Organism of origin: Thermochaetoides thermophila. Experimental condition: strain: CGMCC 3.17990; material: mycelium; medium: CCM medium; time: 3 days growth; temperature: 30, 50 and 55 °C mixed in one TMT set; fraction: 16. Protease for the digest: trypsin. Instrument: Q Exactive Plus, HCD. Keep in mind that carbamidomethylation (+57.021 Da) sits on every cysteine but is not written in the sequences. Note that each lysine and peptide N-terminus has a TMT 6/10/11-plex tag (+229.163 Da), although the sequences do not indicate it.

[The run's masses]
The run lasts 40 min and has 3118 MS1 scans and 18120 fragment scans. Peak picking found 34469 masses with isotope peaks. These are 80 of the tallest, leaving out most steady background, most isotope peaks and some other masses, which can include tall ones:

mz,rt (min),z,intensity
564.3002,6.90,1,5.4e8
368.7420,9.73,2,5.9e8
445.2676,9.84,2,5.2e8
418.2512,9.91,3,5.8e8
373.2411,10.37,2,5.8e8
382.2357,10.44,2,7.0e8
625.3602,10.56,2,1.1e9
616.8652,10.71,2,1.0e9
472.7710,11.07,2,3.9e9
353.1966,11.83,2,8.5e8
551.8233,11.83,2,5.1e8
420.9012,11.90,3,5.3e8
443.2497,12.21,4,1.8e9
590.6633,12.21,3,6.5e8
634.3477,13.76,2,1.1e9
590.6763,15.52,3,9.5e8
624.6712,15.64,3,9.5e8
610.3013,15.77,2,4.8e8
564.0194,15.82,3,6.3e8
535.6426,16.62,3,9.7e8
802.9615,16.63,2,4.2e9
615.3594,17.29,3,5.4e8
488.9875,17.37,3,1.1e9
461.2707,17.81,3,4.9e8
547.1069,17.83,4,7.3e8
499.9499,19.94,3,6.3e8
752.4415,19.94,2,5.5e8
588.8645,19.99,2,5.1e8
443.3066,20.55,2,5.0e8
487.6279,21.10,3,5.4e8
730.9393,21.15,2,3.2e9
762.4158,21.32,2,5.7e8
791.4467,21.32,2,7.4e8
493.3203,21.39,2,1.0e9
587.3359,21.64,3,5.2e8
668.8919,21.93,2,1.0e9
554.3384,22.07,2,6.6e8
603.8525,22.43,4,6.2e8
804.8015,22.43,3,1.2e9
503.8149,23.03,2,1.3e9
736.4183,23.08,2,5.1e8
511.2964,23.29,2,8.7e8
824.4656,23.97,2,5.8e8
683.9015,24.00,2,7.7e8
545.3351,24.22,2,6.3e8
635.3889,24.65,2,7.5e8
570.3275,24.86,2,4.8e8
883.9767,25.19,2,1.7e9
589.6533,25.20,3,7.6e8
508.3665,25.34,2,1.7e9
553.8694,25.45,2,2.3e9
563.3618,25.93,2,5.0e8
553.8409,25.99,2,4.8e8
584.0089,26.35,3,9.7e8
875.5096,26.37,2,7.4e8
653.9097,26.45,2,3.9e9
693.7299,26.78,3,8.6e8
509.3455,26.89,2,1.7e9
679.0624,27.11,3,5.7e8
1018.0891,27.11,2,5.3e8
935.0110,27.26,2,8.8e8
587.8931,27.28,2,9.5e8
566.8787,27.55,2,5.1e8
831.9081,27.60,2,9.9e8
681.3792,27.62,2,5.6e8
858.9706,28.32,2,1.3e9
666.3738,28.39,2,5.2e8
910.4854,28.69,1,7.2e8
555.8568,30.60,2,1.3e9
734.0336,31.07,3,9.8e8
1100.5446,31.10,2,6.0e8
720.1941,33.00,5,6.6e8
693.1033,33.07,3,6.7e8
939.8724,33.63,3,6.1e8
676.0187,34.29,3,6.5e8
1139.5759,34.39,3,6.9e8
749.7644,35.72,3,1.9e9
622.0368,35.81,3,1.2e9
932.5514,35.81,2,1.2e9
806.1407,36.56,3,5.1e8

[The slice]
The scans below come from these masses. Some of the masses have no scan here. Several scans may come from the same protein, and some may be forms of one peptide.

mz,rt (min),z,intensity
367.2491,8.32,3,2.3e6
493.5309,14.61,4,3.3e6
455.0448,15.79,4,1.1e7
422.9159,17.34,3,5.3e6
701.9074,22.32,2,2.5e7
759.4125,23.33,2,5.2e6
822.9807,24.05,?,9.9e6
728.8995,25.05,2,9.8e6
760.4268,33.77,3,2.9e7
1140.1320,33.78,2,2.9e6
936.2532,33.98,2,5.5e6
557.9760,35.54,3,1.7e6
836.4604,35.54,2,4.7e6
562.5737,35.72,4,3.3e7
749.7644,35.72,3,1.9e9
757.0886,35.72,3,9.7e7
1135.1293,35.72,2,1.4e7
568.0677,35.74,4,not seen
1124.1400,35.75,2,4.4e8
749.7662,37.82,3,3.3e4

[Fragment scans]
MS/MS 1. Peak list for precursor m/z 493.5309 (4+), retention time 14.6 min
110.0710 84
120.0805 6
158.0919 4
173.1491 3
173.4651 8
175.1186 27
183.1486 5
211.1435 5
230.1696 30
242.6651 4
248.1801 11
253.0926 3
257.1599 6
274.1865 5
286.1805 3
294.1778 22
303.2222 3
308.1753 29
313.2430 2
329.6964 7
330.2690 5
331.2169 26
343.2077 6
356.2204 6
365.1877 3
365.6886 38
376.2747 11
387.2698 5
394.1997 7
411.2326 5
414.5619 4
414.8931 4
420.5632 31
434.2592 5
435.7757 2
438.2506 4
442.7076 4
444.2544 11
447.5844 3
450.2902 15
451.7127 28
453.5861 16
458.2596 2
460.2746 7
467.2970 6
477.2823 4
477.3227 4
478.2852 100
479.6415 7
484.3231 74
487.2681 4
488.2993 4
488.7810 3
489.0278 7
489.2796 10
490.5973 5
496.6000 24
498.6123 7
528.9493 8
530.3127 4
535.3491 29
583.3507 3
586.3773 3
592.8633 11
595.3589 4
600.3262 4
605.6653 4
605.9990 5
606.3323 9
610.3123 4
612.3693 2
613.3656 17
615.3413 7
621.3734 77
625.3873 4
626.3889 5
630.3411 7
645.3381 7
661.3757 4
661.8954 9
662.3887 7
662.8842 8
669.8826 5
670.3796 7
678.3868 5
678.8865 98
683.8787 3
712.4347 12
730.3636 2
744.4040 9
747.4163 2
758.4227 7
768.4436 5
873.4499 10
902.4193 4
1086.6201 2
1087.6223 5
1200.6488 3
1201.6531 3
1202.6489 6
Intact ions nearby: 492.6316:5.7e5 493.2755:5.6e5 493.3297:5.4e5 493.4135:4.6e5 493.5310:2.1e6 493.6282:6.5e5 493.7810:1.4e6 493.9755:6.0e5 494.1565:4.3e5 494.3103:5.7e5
Explained peaks: 110.0710 -> imm(H), 120.0805 -> imm(F), 158.0919 -> y1-NH3, 175.1186 -> y1, 183.1486 -> int. PI-CO, 211.1435 -> int. PI, 230.1696 -> cleaved tag, 242.6651 -> y4^2, 253.0926 -> int. HD, 257.1599 -> y2-NH3, 274.1865 -> y2, 303.2222 -> a1, 308.1753 -> b3^2, 331.2169 -> b1, 365.6886 -> b4^2, 387.2698 -> y3, 394.1997 -> b5^2, 420.5632 -> b7^3, 442.7076 -> b6-H2O^2, 450.2902 -> a2, 451.7127 -> b6^2, 453.5861 -> b8^3, 460.2746 -> b2-H2O, 467.2970 -> y4-NH3, 478.2852 -> b2, 484.3231 -> y4, 489.0278 -> prec-H2O^4, 489.2796 -> prec-NH3^4, 496.6000 -> b9^3, 498.6123 -> y11^3, 528.9493 -> b10^3, 530.3127 -> int. GDK, 535.3491 -> y7^2, 586.3773 -> int. KVE, 592.8633 -> y8^2, 595.3589 -> y5-H2O, 612.3693 -> y9-H2O^2, 613.3656 -> y5, 615.3413 -> b3, 621.3734 -> y9^2, 630.3411 -> b7^2, 645.3381 -> int. DGDK, 669.8826 -> y10-H2O^2, 670.3796 -> y10-NH3^2, 678.8865 -> y10^2, 712.4347 -> y6, 730.3636 -> b4, 747.4163 -> y11^2, 902.4193 -> b6
Matches:
1. TFHDGDKVEPIVR | confident, 99%

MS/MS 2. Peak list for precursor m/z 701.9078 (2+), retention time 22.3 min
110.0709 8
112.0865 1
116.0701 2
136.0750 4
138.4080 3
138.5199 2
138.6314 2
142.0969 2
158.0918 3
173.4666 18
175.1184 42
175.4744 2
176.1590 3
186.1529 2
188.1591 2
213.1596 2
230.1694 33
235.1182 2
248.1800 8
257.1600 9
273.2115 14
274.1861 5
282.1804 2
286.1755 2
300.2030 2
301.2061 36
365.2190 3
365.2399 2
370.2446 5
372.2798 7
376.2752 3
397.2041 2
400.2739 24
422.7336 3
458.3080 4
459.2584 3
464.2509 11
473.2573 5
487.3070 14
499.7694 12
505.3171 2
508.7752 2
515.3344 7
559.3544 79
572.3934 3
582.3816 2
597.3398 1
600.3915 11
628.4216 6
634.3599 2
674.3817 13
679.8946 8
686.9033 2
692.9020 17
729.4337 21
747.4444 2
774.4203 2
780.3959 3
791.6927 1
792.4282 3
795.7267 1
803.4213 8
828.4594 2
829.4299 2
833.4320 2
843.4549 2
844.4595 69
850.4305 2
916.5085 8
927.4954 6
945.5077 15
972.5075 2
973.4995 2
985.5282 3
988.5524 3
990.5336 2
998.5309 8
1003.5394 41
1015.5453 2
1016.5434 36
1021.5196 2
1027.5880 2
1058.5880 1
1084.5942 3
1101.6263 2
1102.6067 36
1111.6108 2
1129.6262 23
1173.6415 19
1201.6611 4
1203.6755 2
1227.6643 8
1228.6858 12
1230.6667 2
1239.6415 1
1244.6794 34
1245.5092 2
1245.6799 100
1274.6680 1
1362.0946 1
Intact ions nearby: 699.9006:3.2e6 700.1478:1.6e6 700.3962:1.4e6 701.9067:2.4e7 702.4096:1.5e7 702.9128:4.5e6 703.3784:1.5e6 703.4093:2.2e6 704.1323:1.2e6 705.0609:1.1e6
Explained peaks: 112.0865 -> imm(R-NH3), 158.0918 -> y1-NH3, 175.1184 -> y1, 213.1596 -> int. LV, 230.1694 -> cleaved tag, 257.1600 -> y2-NH3, 273.2115 -> a1, 274.1861 -> y2, 286.1755 -> int. TAL, 301.2061 -> b1, 370.2446 -> y3-NH3, 372.2798 -> a2, 400.2739 -> b2, 458.3080 -> y4, 487.3070 -> b3, 559.3544 -> y5, 572.3934 -> a4, 582.3816 -> b4-H2O, 600.3915 -> b4, 674.3817 -> y6, 692.9020 -> prec-H2O^2, 729.4337 -> b5, 803.4213 -> y7, 844.4595 -> b6, 916.5085 -> y8, 927.4954 -> b7-H2O, 945.5077 -> b7, 985.5282 -> y9-H2O, 988.5524 -> a8, 998.5309 -> b8-H2O, 1003.5394 -> y9, 1016.5434 -> b8, 1084.5942 -> y10-H2O, 1101.6263 -> a9, 1102.6067 -> y10, 1111.6108 -> b9-H2O, 1129.6262 -> b9, 1228.6858 -> b10
Matches:
1. AVSLEDTALVR | confident, 99%

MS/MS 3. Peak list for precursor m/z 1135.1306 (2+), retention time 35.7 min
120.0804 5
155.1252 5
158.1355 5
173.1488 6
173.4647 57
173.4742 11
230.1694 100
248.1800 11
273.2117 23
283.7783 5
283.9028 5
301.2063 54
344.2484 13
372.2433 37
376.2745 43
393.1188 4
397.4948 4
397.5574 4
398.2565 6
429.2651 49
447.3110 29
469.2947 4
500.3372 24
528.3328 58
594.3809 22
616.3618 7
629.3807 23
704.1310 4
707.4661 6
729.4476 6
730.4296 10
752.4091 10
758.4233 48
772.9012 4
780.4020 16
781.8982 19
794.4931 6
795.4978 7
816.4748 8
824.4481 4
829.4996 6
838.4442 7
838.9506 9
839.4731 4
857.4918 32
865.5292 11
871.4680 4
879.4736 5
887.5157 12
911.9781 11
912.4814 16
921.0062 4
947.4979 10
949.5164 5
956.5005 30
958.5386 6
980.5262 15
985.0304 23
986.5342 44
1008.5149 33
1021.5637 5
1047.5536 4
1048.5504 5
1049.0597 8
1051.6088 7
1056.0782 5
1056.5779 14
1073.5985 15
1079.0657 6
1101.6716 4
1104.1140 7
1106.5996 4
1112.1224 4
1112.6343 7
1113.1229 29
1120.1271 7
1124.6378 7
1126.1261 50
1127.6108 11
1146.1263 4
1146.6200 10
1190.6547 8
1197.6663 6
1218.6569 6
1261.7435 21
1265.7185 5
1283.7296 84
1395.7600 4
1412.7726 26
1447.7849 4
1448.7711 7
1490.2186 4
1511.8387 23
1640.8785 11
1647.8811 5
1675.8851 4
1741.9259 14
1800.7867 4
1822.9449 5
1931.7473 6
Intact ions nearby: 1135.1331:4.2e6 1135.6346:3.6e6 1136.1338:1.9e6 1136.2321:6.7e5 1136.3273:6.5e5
Explained peaks: 120.0804 -> imm(F), 230.1694 -> cleaved tag, 273.2117 -> a1, 301.2063 -> b1, 344.2484 -> a2, 372.2433 -> b2, 376.2745 -> y1, 429.2651 -> b3, 447.3110 -> y2, 500.3372 -> a4, 528.3328 -> b4, 594.3809 -> y3, 629.3807 -> b5, 707.4661 -> y4, 730.4296 -> a6, 758.4233 -> b6, 794.4931 -> y5, 829.4996 -> a7, 839.4731 -> b7-H2O, 857.4918 -> b7, 865.5292 -> y6, 871.4680 -> y13^2, 912.4814 -> y14-NH3^2, 921.0062 -> y14^2, 949.5164 -> y15^2, 980.5262 -> a8, 985.0304 -> y16^2, 1008.5149 -> b8, 1051.6088 -> y7, 1126.1261 -> prec-H2O^2, 1190.6547 -> a10, 1218.6569 -> b10, 1261.7435 -> y9, 1412.7726 -> y10, 1511.8387 -> y11, 1640.8785 -> y12, 1647.8811 -> a14, 1675.8851 -> b14, 1741.9259 -> y13, 1822.9449 -> b15
Matches:
1. AAGVTEVEPIWASLFAK, carrying a sodium ion in place of a proton (+21.982 Da) at an undetermined site | fairly confident, 90%

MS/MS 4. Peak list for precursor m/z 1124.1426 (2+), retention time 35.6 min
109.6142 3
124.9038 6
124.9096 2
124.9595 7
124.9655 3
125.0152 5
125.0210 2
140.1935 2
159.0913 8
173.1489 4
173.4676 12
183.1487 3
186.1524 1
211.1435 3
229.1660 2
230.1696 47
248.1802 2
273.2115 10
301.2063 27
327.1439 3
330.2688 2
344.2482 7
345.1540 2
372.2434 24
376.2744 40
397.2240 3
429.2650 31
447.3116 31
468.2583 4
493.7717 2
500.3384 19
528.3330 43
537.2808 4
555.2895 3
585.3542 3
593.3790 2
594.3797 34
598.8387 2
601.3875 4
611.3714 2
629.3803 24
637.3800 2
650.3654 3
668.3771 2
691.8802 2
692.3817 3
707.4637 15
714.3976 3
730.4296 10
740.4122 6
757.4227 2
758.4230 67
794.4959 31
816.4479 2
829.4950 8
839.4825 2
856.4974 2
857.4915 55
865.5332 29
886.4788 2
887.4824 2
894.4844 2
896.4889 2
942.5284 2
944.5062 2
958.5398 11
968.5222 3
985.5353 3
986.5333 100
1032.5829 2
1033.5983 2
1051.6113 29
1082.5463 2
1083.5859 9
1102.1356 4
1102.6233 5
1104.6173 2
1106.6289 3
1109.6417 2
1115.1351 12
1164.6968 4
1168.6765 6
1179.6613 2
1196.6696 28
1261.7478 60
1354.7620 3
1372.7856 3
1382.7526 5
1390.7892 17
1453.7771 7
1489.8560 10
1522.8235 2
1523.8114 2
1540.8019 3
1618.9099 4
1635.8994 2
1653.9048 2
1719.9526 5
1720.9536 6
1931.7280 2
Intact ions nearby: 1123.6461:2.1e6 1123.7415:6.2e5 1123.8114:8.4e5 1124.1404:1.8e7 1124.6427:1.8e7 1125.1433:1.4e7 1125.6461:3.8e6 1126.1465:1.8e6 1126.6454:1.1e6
Compared with scan 3, this peptide measures about 21.98 Da lighter. The peaks in common include that scan's y1, y2, y3, y4, y5, y6, y7 and y9. Moved by the same mass: that scan's b8 to 986.5333, b10 to 1196.6696, b14 to 1653.9048, y10 to 1390.7892, y11 to 1489.8560.
Explained peaks: 159.0913 -> imm(W), 183.1487 -> int. PI-CO, 211.1435 -> int. PI, 230.1696 -> cleaved tag, 273.2115 -> a1, 301.2063 -> b1, 327.1439 -> int. WAS-H2O, 344.2482 -> a2, 345.1540 -> int. WAS, 372.2434 -> b2, 376.2744 -> y1, 397.2240 -> int. PIW, 429.2650 -> b3, 447.3116 -> y2, 468.2583 -> int. PIWA, 500.3384 -> a4, 528.3330 -> b4, 555.2895 -> int. PIWAS, 594.3797 -> y3, 601.3875 -> a5, 611.3714 -> b5-H2O, 629.3803 -> b5, 668.3771 -> int. PIWASL, 707.4637 -> y4, 730.4296 -> a6, 740.4122 -> b6-H2O, 758.4230 -> b6, 794.4959 -> y5, 829.4950 -> a7, 839.4825 -> b7-H2O, 857.4915 -> b7, 865.5332 -> y6, 958.5398 -> a8, 968.5222 -> b8-H2O, 986.5333 -> b8, 1033.5983 -> y7-H2O, 1051.6113 -> y7, 1083.5859 -> b9, 1115.1351 -> prec-H2O^2, 1164.6968 -> y8, 1168.6765 -> a10, 1196.6696 -> b10, 1261.7478 -> y9, 1354.7620 -> a11, 1372.7856 -> y10-H2O, 1382.7526 -> b11, 1390.7892 -> y10, 1453.7771 -> b12, 1489.8560 -> y11, 1618.9099 -> y12, 1635.8994 -> b14-H2O, 1653.9048 -> b14, 1719.9526 -> y13, 1720.9536 -> y13+i
Matches:
1. AAGVTEVEPIWASLFAK | confident, 99%

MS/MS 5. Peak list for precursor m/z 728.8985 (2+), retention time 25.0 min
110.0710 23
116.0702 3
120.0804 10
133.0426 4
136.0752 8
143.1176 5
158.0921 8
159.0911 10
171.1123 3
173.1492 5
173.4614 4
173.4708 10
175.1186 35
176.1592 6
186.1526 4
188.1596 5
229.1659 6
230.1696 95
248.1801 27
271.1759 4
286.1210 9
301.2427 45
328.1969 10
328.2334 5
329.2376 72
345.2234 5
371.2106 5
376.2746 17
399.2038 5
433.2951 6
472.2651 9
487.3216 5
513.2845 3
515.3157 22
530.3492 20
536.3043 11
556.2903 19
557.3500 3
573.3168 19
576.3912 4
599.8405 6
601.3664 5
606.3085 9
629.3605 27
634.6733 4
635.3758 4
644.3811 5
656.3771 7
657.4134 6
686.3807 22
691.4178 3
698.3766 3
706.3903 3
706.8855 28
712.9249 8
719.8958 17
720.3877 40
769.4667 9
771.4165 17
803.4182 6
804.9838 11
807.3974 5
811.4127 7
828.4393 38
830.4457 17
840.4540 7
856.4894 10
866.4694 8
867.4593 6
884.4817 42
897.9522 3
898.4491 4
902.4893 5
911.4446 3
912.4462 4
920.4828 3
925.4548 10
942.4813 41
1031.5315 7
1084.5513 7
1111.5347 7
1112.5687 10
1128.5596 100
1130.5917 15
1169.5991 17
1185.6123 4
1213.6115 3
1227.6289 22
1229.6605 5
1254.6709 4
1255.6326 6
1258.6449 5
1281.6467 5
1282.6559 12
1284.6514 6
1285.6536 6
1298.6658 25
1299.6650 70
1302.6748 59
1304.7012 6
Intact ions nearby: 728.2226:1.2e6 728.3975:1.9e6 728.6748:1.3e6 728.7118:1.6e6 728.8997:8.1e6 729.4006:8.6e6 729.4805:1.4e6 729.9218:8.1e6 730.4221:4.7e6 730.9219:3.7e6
Explained peaks: 143.1176 -> int. GI-CO, 158.0921 -> y1-NH3, 159.0911 -> imm(W), 171.1123 -> int. GI, 175.1186 -> y1, 230.1696 -> cleaved tag, 271.1759 -> y2-NH3, 286.1210 -> int. PMG, 301.2427 -> a1, 328.1969 -> y3-NH3, 329.2376 -> b1, 345.2234 -> y3, 399.2038 -> int. PMGI, 487.3216 -> a2, 515.3157 -> b2, 556.2903 -> y5-NH3, 573.3168 -> y5, 601.3664 -> a3, 629.3605 -> b3, 686.3807 -> b4, 719.8958 -> prec-H2O^2, 720.3877 -> prec-NH3^2, 771.4165 -> y7, 811.4127 -> y8-NH3, 828.4393 -> y8, 856.4894 -> a6, 866.4694 -> b6-H2O, 867.4593 -> b6-NH3, 884.4817 -> b6, 925.4548 -> y9-NH3, 942.4813 -> y9, 1111.5347 -> y10-NH3, 1112.5687 -> b8, 1128.5596 -> y10, 1169.5991 -> b9
Matches:
1. VWNGPTPMGIR | confident, 99%

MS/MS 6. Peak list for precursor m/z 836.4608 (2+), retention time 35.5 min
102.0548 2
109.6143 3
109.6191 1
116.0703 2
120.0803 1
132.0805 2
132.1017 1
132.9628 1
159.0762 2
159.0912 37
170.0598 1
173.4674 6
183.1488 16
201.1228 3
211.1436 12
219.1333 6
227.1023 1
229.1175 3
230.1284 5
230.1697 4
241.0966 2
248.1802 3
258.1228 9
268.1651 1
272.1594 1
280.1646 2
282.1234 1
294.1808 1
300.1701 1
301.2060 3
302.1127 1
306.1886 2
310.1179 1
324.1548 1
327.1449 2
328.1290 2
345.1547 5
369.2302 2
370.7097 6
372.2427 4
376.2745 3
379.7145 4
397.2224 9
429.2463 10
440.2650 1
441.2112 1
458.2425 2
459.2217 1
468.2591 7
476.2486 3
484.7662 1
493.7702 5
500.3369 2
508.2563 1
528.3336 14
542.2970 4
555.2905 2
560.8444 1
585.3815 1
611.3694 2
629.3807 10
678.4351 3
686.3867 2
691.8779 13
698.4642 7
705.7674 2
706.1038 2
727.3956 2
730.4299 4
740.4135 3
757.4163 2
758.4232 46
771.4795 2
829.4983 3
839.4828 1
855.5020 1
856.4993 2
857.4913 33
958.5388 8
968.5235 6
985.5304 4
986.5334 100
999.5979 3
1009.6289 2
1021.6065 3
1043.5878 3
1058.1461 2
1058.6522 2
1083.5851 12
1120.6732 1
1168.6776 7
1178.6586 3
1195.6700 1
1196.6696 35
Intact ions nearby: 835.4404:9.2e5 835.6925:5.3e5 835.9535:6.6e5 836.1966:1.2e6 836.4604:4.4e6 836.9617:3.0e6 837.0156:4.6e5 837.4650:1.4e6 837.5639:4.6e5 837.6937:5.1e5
Against scan 4, this peptide measures about 575.36 Da lighter. Shared peaks include that scan's b2, b4, b5, b6, b7, b8, b9 and b10. Moved by the same mass: scan 4's y4 to 132.1017 (y1 here), y5 to 219.1333 (y2 here), y7 to 476.2486 (y4 here), y9 to 686.3867 (y6 here).
Explained peaks: 102.0548 -> imm(E), 132.1017 -> y1, 159.0762 -> int. AS, 159.0912 -> imm(W), 183.1488 -> int. PI-CO, 201.1228 -> y2-H2O, 211.1436 -> int. PI, 219.1333 -> y2, 227.1023 -> int. EP, 229.1175 -> int. EV, 230.1284 -> int. WA-CO, 230.1697 -> cleaved tag, 258.1228 -> int. WA, 272.1594 -> y3-H2O, 300.1701 -> int. IW, 301.2060 -> b1, 327.1449 -> int. WAS-H2O, 345.1547 -> int. WAS, 372.2427 -> b2, 397.2224 -> int. PIW, 458.2425 -> y4-H2O, 468.2591 -> int. PIWA, 476.2486 -> y4, 500.3369 -> a4, 528.3336 -> b4, 555.2905 -> int. PIWAS, 611.3694 -> b5-H2O, 629.3807 -> b5, 686.3867 -> y6, 730.4299 -> a6, 740.4135 -> b6-H2O, 758.4232 -> b6, 829.4983 -> a7, 839.4828 -> b7-H2O, 857.4913 -> b7, 958.5388 -> a8, 968.5235 -> b8-H2O, 986.5334 -> b8, 1083.5851 -> b9, 1168.6776 -> a10, 1178.6586 -> b10-H2O, 1196.6696 -> b10
Matches:
1. AAGVTEVEPIWASL | confident, 99%

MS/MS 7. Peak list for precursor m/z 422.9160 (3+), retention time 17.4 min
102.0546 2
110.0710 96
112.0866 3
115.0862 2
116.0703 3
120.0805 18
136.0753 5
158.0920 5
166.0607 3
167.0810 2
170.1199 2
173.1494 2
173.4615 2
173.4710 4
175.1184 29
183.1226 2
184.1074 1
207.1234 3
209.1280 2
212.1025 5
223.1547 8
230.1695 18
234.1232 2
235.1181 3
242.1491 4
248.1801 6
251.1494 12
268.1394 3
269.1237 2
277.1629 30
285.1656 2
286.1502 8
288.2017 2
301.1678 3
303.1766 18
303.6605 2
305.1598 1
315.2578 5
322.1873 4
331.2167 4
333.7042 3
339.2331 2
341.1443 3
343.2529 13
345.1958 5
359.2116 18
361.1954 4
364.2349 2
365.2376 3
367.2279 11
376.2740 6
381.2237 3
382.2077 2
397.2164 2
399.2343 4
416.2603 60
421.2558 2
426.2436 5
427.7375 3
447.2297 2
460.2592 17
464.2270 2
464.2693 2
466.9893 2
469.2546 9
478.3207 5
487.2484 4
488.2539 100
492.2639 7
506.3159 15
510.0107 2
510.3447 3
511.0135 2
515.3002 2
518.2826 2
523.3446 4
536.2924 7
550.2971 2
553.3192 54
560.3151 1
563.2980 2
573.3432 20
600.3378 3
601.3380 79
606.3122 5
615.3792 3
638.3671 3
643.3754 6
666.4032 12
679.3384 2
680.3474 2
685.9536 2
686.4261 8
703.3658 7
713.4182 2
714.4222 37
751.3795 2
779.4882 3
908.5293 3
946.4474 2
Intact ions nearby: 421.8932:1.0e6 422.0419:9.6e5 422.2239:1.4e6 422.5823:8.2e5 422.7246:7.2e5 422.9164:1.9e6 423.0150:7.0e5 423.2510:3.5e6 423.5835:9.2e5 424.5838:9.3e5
Explained peaks: 102.0546 -> imm(E), 110.0710 -> imm(H), 112.0866 -> imm(R-NH3), 158.0920 -> y1-NH3, 175.1184 -> y1, 223.1547 -> int. LH-CO, 230.1695 -> cleaved tag, 242.1491 -> int. LQ, 251.1494 -> int. LH, 277.1629 -> y4^2, 285.1656 -> y2-H2O, 286.1502 -> y2-NH3, 303.1766 -> y2, 331.2167 -> a1, 333.7042 -> y5^2, 359.2116 -> b1, 364.2349 -> int. LLH, 399.2343 -> y3-NH3, 416.2603 -> y3, 426.2436 -> b5^2, 460.2592 -> a2, 488.2539 -> b2, 536.2924 -> y4-NH3, 553.3192 -> y4, 573.3432 -> a3, 601.3380 -> b3, 666.4032 -> y5, 686.4261 -> a4, 714.4222 -> b4, 779.4882 -> y6, 908.5293 -> y7
Matches:
1. EELLHLQR | confident, 99%

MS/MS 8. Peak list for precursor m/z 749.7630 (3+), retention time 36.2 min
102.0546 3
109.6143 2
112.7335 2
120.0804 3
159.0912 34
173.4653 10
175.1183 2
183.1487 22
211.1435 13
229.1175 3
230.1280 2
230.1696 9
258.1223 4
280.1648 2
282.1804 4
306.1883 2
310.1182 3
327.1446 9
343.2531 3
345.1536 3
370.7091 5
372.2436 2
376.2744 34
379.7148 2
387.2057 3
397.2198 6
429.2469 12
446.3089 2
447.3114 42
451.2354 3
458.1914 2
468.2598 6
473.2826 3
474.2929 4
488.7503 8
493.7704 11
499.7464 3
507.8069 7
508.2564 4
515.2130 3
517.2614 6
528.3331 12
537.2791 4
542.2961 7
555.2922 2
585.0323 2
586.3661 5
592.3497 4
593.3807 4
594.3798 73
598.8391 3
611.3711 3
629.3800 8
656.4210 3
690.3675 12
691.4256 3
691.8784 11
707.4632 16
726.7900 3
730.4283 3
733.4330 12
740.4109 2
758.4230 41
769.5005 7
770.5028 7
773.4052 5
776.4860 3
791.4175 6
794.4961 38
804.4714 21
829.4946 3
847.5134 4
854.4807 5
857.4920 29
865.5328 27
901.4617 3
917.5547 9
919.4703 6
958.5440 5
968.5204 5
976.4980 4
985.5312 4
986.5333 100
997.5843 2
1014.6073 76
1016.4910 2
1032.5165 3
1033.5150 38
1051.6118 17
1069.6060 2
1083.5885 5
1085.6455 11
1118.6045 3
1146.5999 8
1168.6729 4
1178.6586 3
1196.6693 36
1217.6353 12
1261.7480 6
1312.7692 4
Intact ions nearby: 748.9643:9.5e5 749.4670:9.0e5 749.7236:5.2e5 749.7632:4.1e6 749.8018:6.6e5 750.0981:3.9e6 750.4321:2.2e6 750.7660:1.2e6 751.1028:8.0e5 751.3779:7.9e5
Same neutral mass as scan 4, at another charge. Shared peaks include scan 4's y1, y2, y3, y4, y5, y6, y7 and y9.
Explained peaks: 102.0546 -> imm(E), 120.0804 -> imm(F), 159.0912 -> imm(W), 183.1487 -> int. PI-CO, 211.1435 -> int. PI, 229.1175 -> int. EV, 230.1280 -> int. WA-CO, 230.1696 -> cleaved tag, 258.1223 -> int. WA, 327.1446 -> int. WAS-H2O, 345.1536 -> int. WAS, 372.2436 -> b2, 376.2744 -> y1, 397.2198 -> int. PIW, 447.3114 -> y2, 468.2598 -> int. PIWA, 528.3331 -> b4, 555.2922 -> int. PIWAS, 594.3798 -> y3, 611.3711 -> b5-H2O, 629.3800 -> b5, 707.4632 -> y4, 730.4283 -> a6, 740.4109 -> b6-H2O, 758.4230 -> b6, 776.4860 -> y5-H2O, 794.4961 -> y5, 829.4946 -> a7, 857.4920 -> b7, 865.5328 -> y6, 958.5440 -> a8, 968.5204 -> b8-H2O, 986.5333 -> b8, 1051.6118 -> y7, 1083.5885 -> b9, 1168.6729 -> a10, 1178.6586 -> b10-H2O, 1196.6693 -> b10, 1261.7480 -> y9
Matches:
1. AAGVTEVEPIWASLFAK | confident, 99%

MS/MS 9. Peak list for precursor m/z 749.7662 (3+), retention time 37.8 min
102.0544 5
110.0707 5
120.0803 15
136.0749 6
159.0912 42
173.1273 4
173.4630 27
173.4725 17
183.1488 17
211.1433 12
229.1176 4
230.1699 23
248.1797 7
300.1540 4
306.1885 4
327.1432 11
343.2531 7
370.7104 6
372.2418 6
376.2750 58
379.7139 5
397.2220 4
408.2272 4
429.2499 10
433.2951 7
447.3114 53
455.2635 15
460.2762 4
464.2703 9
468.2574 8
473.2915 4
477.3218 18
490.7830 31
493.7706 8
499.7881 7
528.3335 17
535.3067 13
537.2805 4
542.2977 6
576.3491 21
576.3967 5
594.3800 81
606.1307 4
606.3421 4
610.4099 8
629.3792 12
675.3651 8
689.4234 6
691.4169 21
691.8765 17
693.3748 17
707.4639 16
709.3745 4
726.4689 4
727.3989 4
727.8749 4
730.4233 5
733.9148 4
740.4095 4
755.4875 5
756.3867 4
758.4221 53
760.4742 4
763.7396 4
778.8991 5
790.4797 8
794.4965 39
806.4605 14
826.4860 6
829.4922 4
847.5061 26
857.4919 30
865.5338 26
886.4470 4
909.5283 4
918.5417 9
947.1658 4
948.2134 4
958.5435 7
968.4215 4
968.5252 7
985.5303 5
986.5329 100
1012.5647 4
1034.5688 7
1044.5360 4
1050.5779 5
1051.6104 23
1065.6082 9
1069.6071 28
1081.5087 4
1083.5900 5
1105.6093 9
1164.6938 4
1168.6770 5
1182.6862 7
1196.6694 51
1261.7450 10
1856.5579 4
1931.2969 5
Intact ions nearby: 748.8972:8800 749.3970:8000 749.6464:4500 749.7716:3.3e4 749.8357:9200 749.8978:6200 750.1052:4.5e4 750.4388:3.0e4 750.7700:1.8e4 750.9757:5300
Same neutral mass as scan 4, in a different charge state, but 2 min later. Shared peaks include that scan's y2, y3, y4, y5, y6, y7, y8 and y9.
Explained peaks: 102.0544 -> imm(E), 120.0803 -> imm(F), 159.0912 -> imm(W), 183.1488 -> int. PI-CO, 211.1433 -> int. PI, 229.1176 -> int. EV, 230.1699 -> cleaved tag, 372.2418 -> b2, 376.2750 -> y1, 397.2220 -> int. PIW, 447.3114 -> y2, 468.2574 -> int. PIWA, 528.3335 -> b4, 594.3800 -> y3, 629.3792 -> b5, 707.4639 -> y4, 730.4233 -> a6, 740.4095 -> b6-H2O, 758.4221 -> b6, 794.4965 -> y5, 829.4922 -> a7, 857.4919 -> b7, 865.5338 -> y6, 958.5435 -> a8, 968.5252 -> b8-H2O, 986.5329 -> b8, 1051.6104 -> y7, 1083.5900 -> b9, 1164.6938 -> y8, 1168.6770 -> a10, 1196.6694 -> b10, 1261.7450 -> y9
Matches:
1. AAGVTEVEPIWASLFAK | confident, 99%

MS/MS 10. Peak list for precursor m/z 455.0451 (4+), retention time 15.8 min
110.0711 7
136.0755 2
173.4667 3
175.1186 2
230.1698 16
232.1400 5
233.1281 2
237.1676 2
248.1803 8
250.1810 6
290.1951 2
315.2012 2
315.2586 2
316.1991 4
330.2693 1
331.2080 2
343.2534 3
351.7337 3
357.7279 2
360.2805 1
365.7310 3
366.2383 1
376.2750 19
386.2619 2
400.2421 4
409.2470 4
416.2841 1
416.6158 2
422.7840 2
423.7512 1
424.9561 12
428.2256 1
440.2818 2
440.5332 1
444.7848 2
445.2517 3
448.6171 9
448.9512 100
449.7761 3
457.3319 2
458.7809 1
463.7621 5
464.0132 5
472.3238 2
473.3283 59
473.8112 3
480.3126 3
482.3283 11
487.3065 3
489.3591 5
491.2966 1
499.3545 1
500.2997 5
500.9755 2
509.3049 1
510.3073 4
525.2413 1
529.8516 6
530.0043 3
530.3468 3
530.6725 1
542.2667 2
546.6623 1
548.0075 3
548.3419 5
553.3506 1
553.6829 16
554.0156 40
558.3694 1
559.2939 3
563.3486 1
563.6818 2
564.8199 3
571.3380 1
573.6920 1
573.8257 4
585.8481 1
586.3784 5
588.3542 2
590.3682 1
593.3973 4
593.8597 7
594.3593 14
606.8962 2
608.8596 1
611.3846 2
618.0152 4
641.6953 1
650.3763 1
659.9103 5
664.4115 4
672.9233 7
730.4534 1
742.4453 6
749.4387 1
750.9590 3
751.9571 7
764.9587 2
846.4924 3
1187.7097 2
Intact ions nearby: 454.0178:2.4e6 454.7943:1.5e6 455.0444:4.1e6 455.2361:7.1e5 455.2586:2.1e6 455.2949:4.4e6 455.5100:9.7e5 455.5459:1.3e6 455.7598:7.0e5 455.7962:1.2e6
Explained peaks: 136.0755 -> imm(Y), 230.1698 -> cleaved tag, 237.1676 -> y2^2, 250.1810 -> b2^2, 290.1951 -> b3-NH3^2, 315.2586 -> a1, 343.2534 -> b1, 376.2750 -> y1, 448.9512 -> b7^3, 473.3283 -> y2, 482.3283 -> b2-NH3, 499.3545 -> b2, 529.8516 -> y5^2, 586.3784 -> int. LKD, 588.3542 -> y3, 606.8962 -> b6-NH3^2, 611.3846 -> y6^2, 659.9103 -> y7^2, 664.4115 -> b7-NH3^2, 672.9233 -> b7^2, 742.4453 -> b4-NH3, 749.4387 -> int. YLKD, 846.4924 -> int. PYLKD
Matches:
1. IRPYLKDPK | confident, 99%

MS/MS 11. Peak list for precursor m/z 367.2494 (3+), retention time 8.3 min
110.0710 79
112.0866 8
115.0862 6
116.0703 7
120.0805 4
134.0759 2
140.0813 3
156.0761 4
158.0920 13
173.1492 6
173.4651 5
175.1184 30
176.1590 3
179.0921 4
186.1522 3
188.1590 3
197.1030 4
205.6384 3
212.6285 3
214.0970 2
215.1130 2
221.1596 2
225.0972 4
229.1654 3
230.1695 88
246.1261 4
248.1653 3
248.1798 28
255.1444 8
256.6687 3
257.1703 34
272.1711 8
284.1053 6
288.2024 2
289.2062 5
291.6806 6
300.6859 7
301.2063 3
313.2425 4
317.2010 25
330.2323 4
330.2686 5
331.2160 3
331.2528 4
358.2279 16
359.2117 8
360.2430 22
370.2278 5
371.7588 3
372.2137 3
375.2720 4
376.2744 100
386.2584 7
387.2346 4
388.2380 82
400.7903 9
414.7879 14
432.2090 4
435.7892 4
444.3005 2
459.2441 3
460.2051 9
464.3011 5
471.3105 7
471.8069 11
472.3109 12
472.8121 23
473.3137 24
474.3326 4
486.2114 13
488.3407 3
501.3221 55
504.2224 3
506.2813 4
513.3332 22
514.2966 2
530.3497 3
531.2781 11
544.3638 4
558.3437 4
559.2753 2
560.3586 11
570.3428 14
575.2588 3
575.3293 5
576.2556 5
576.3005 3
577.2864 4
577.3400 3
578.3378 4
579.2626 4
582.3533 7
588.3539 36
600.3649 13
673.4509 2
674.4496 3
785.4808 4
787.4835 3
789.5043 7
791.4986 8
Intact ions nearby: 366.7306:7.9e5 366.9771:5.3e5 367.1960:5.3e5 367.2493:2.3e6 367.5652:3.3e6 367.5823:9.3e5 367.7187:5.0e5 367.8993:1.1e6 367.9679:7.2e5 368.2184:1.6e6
Explained peaks: nothing assigned
Matches: none found

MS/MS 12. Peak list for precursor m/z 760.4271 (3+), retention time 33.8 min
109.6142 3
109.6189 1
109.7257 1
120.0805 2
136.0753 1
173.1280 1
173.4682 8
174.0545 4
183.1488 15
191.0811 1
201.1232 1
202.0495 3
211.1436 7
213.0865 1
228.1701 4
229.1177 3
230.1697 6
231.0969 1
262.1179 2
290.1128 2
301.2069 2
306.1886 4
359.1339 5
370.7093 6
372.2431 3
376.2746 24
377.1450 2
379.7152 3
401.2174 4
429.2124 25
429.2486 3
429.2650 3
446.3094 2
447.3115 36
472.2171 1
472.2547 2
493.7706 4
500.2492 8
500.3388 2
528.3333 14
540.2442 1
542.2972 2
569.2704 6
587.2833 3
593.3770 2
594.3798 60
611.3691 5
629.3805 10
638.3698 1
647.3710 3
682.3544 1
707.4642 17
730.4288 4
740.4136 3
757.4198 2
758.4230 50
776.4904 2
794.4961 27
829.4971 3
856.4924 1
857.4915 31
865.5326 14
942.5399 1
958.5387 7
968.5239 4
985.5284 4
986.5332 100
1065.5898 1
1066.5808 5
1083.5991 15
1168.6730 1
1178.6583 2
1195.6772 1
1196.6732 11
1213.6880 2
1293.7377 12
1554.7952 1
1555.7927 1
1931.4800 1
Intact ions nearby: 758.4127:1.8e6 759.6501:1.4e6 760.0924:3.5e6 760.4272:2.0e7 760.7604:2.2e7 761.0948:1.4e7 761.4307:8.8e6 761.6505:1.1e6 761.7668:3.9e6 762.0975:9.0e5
Against scan 9, this peptide measures about 31.98 Da heavier. Shared peaks include scan 9's b8, b10, y1, y2, y3, y4, y5 and y6. Shifted by that mass: that scan's y9 to 1293.7377.
Explained peaks: 120.0805 -> imm(F), 173.1280 -> int. VT-CO, 183.1488 -> int. PI-CO, 201.1232 -> int. VT, 211.1436 -> int. PI, 213.0865 -> int. TE-H2O, 229.1177 -> int. EV, 230.1697 -> cleaved tag, 231.0969 -> int. TE, 262.1179 -> int. W(+31.99)A-CO, 290.1128 -> int. W(+31.99)A, 301.2069 -> b1, 359.1339 -> int. W(+31.99)AS-H2O, 372.2431 -> b2, 376.2746 -> y1, 377.1450 -> int. W(+31.99)AS, 429.2124 -> int. PIW(+31.99), 429.2650 -> b3, 447.3115 -> y2, 500.2492 -> int. PIW(+31.99)A, 500.3388 -> a4, 528.3333 -> b4, 587.2833 -> int. PIW(+31.99)AS, 594.3798 -> y3, 611.3691 -> b5-H2O, 629.3805 -> b5, 638.3698 -> y9-H2O^2, 647.3710 -> y9^2, 707.4642 -> y4, 730.4288 -> a6, 740.4136 -> b6-H2O, 758.4230 -> b6, 776.4904 -> y5-H2O, 794.4961 -> y5, 829.4971 -> a7, 857.4915 -> b7, 865.5326 -> y6, 958.5387 -> a8, 968.5239 -> b8-H2O, 986.5332 -> b8, 1066.5808 -> y7-NH3, 1168.6730 -> a10, 1178.6583 -> b10-H2O, 1196.6732 -> b10, 1293.7377 -> y9, 1554.7952 -> b13-H2O, 1555.7927 -> b13-H2O+i
Matches:
1. AAGVTEVEPIW(+31.99)ASLFAK | fairly confident, 90%

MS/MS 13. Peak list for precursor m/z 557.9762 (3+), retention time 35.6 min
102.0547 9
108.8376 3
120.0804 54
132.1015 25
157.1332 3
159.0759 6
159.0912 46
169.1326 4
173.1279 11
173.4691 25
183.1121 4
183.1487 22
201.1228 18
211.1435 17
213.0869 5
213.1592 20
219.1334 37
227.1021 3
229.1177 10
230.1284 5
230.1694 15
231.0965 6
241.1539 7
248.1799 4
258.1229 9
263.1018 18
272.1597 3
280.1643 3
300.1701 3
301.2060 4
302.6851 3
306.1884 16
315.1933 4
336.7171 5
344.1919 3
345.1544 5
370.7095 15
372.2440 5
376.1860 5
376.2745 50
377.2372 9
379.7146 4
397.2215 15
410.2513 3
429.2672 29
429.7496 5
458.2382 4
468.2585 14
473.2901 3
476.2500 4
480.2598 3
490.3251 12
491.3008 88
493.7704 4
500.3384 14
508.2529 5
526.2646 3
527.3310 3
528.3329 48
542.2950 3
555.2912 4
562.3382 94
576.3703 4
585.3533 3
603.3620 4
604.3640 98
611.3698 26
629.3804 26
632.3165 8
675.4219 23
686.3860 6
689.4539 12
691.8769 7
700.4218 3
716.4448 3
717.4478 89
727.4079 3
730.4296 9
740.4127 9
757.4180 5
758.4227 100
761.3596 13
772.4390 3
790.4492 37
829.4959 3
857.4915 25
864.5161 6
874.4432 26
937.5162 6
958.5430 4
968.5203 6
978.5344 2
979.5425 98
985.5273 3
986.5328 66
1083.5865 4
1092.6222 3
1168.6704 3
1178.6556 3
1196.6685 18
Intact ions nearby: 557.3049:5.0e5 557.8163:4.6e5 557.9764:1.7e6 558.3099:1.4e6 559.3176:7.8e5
Same neutral mass as scan 6, in a different charge state and at about the same time. Recurring here: scan 6's b7, b8, b9, b10, y1, y2, y4 and y6.
Explained peaks: 102.0547 -> imm(E), 132.1015 -> y1, 159.0912 -> imm(W), 201.1228 -> y2-H2O, 219.1334 -> y2, 230.1694 -> cleaved tag, 272.1597 -> y3-H2O, 301.2060 -> b1, 345.1544 -> int. WAS, 372.2440 -> b2, 397.2215 -> int. PIW, 429.2672 -> b3, 458.2382 -> y4-H2O, 468.2585 -> int. PIWA, 476.2500 -> y4, 500.3384 -> a4, 526.2646 -> int. EPIW, 528.3329 -> b4, 555.2912 -> int. PIWAS, 611.3698 -> b5-H2O, 629.3804 -> b5, 686.3860 -> y6, 730.4296 -> a6, 740.4127 -> b6-H2O, 758.4227 -> b6, 829.4959 -> a7, 857.4915 -> b7, 958.5430 -> a8, 968.5203 -> b8-H2O, 986.5328 -> b8, 1083.5865 -> b9, 1168.6704 -> a10, 1178.6556 -> b10-H2O, 1196.6685 -> b10
Matches:
1. AAGVTEVEPIWASL | confident, 99%

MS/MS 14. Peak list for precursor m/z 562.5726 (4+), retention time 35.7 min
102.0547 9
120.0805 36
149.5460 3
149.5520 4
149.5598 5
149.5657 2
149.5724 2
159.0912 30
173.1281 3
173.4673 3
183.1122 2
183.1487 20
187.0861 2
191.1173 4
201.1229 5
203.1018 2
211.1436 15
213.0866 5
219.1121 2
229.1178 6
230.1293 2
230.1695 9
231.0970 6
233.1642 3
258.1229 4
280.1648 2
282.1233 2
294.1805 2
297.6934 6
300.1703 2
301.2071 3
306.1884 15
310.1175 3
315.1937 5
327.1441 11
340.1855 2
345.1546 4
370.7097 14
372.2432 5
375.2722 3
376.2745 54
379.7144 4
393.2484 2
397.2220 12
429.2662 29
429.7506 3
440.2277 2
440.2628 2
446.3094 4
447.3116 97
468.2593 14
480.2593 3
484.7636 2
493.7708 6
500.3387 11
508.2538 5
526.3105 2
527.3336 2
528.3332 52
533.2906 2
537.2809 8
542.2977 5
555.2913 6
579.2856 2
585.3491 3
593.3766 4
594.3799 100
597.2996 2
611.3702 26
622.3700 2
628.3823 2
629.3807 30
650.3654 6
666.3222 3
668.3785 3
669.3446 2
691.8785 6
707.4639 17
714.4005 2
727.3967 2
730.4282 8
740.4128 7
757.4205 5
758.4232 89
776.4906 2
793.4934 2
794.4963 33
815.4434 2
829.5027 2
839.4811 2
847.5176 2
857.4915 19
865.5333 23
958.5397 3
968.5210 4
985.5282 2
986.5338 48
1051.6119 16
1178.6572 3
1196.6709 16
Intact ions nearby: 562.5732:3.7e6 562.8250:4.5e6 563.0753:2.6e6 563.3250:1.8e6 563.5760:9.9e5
Same neutral mass as scan 8, at another charge. Shared peaks include that scan's b10, y1, y2, y3, y4, y5, y6 and y7.
Explained peaks: 102.0547 -> imm(E), 120.0805 -> imm(F), 159.0912 -> imm(W), 173.1281 -> int. VT-CO, 183.1122 -> int. VT-H2O, 183.1487 -> int. PI-CO, 191.1173 -> int. FA-CO, 201.1229 -> int. VT, 203.1018 -> int. TE-CO, 211.1436 -> int. PI, 213.0866 -> int. TE-H2O, 219.1121 -> int. FA, 229.1178 -> int. EV, 230.1293 -> int. WA-CO, 230.1695 -> cleaved tag, 231.0970 -> int. TE, 258.1229 -> int. WA, 297.6934 -> y3^2, 300.1703 -> int. IW, 301.2071 -> b1, 327.1441 -> int. WAS-H2O, 340.1855 -> int. EPI, 345.1546 -> int. WAS, 372.2432 -> b2, 376.2745 -> y1, 397.2220 -> int. PIW, 429.2662 -> b3, 447.3116 -> y2, 468.2593 -> int. PIWA, 500.3387 -> a4, 526.3105 -> y7^2, 528.3332 -> b4, 555.2913 -> int. PIWAS, 594.3799 -> y3, 611.3702 -> b5-H2O, 622.3700 -> y9-H2O^2, 629.3807 -> b5, 668.3785 -> int. PIWASL, 707.4639 -> y4, 730.4282 -> a6, 740.4128 -> b6-H2O, 758.4232 -> b6, 776.4906 -> y5-H2O, 794.4963 -> y5, 839.4811 -> b7-H2O, 847.5176 -> y6-H2O, 857.4915 -> b7, 865.5333 -> y6, 958.5397 -> a8, 968.5210 -> b8-H2O, 986.5338 -> b8, 1051.6119 -> y7, 1178.6572 -> b10-H2O, 1196.6709 -> b10
Matches:
1. AAGVTEVEPIWASLFAK | confident, 99%

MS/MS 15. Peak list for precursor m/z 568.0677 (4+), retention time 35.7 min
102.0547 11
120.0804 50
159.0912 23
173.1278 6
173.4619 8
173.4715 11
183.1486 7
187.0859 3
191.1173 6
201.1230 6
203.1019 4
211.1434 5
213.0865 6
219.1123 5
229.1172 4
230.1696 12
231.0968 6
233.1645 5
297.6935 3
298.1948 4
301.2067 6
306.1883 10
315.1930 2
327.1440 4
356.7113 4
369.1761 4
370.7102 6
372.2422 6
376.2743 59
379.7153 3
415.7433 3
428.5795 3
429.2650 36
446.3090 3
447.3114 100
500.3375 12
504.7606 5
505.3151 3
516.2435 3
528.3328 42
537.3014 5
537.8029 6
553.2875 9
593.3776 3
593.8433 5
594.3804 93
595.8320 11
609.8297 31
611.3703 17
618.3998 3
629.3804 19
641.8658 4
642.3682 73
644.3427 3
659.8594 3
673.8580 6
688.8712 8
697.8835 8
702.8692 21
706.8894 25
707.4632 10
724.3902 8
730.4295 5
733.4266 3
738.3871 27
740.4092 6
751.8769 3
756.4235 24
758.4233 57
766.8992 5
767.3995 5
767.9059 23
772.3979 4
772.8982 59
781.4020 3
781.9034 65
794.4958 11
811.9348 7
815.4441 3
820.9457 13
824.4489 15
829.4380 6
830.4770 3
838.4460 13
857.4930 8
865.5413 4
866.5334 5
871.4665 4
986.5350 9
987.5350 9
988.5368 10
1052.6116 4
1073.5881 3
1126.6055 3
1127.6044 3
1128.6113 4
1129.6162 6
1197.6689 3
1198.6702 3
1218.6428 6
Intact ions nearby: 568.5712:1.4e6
The same neutral mass and time as scan 3, whose b7, b10, y2, y3, y4, y5, y6 and y13^2 recur. So it is probably the same peptide, though this scan can't settle it alone.
Explained peaks: nothing assigned
Matches: unidentified

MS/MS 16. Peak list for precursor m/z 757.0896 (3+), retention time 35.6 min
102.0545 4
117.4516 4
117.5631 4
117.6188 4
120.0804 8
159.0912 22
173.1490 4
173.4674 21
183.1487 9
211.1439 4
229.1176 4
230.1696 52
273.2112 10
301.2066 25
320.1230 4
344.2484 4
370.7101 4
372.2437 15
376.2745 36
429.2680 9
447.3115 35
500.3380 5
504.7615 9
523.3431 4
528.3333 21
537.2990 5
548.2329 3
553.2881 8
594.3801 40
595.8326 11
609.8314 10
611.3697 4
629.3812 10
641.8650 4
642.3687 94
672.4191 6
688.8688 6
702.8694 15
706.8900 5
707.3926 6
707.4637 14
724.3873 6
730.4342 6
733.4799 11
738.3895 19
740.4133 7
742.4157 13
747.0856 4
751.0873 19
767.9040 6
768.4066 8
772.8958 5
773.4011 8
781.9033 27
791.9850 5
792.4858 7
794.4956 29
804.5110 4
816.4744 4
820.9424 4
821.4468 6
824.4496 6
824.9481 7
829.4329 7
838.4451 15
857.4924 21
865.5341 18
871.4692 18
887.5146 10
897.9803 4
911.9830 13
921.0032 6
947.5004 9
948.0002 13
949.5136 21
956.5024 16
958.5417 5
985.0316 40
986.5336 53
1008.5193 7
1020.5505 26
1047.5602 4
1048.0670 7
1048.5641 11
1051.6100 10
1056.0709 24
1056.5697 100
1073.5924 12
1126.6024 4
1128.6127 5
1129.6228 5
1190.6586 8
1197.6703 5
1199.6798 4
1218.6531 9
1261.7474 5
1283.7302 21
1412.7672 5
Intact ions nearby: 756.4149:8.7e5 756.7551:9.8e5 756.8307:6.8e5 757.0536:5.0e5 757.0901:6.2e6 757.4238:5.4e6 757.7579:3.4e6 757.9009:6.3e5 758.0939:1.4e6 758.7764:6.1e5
The same neutral mass as scan 3, in a different charge state and at about the same time. The peaks in common include scan 3's y6, y7, y9, y10, y13^2, y14^2, y15^2 and y16^2.
Explained peaks: 102.0545 -> imm(E), 120.0804 -> imm(F), 159.0912 -> imm(W), 230.1696 -> cleaved tag, 273.2112 -> a1, 301.2066 -> b1, 344.2484 -> a2, 372.2437 -> b2, 376.2745 -> y1, 429.2680 -> b3, 447.3115 -> y2, 500.3380 -> a4, 528.3333 -> b4, 594.3801 -> y3, 611.3697 -> b5-H2O, 629.3812 -> b5, 706.8900 -> y10^2, 707.3926 -> y10^2+i, 707.4637 -> y4, 740.4133 -> b6-H2O, 751.0873 -> prec-H2O^3, 794.4956 -> y5, 820.9424 -> y12^2, 821.4468 -> y12^2+i, 857.4924 -> b7, 865.5341 -> y6, 871.4692 -> y13^2, 921.0032 -> y14^2, 949.5136 -> y15^2, 985.0316 -> y16^2, 1008.5193 -> b8, 1051.6100 -> y7, 1190.6586 -> a10, 1218.6531 -> b10, 1261.7474 -> y9, 1412.7672 -> y10
Matches:
1. AAGVTEVEPIWASLFAK and a sodium ion in place of a proton (+21.982 Da), position not fixed by the fragments | fairly confident, 90%

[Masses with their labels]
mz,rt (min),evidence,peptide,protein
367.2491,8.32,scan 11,unlabelled,-
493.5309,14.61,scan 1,TFHDGDKVEPIVR,NAD(P)H-dependent D-xylose reductase-like protein (G0SCE7)
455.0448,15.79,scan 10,IRPYLKDPK,BTB domain-containing protein (G0SD17)
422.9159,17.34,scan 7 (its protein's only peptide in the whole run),EELLHLQR,Uncharacterized protein (G0SDE4) (rests on one peptide)
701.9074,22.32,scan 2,AVSLEDTALVR,BTB domain-containing protein (G0SD17)
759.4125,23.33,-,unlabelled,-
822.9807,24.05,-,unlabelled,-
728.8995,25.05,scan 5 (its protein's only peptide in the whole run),VWNGPTPMGIR,Putative carbohydrate binding protein (G0S2Z5) (rests on one peptide)
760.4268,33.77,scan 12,AAGVTEVEPIW(+31.99)ASLFAK,Large ribosomal subunit protein P1 (G0SEG9)
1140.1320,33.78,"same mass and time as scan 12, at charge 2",AAGVTEVEPIW(+31.99)ASLFAK,Large ribosomal subunit protein P1 (G0SEG9)
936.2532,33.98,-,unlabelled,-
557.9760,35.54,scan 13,AAGVTEVEPIWASL,Large ribosomal subunit protein P1 (G0SEG9)
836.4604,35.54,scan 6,AAGVTEVEPIWASL,Large ribosomal subunit protein P1 (G0SEG9)
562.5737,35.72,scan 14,AAGVTEVEPIWASLFAK,Large ribosomal subunit protein P1 (G0SEG9)
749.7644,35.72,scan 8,AAGVTEVEPIWASLFAK,Large ribosomal subunit protein P1 (G0SEG9)
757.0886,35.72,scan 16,AAGVTEVEPIWASLFAK with a sodium ion in place of a proton (+21.982 Da) (unlocalised),Large ribosomal subunit protein P1 (G0SEG9)
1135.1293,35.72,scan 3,AAGVTEVEPIWASLFAK with a sodium ion in place of a proton (+21.982 Da); the site is not settled,Large ribosomal subunit protein P1 (G0SEG9)
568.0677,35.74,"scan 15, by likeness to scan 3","AAGVTEVEPIWASLFAK and a sodium ion in place of a proton (+21.982 Da), position not fixed by the fragments",Large ribosomal subunit protein P1 (G0SEG9)
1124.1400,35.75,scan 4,AAGVTEVEPIWASLFAK,Large ribosomal subunit protein P1 (G0SEG9)
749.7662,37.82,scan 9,AAGVTEVEPIWASLFAK,Large ribosomal subunit protein P1 (G0SEG9)

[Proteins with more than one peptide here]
- Scans 2 and 10: 2 peptides of BTB domain-containing protein (CTHT_0050450, G0SD17, Chaetomium thermophilum). These scans cover residues 461-469 and 559-569 of its 1169 residues.
- Scans 3, 4, 6, 8, 9, 12, 13, 14 and 16: 2 peptides of Large ribosomal subunit protein P1 (CTHT_0063710, G0SEG9, Chaetomium thermophilum). These scans cover residues 33-49 of its 111 residues.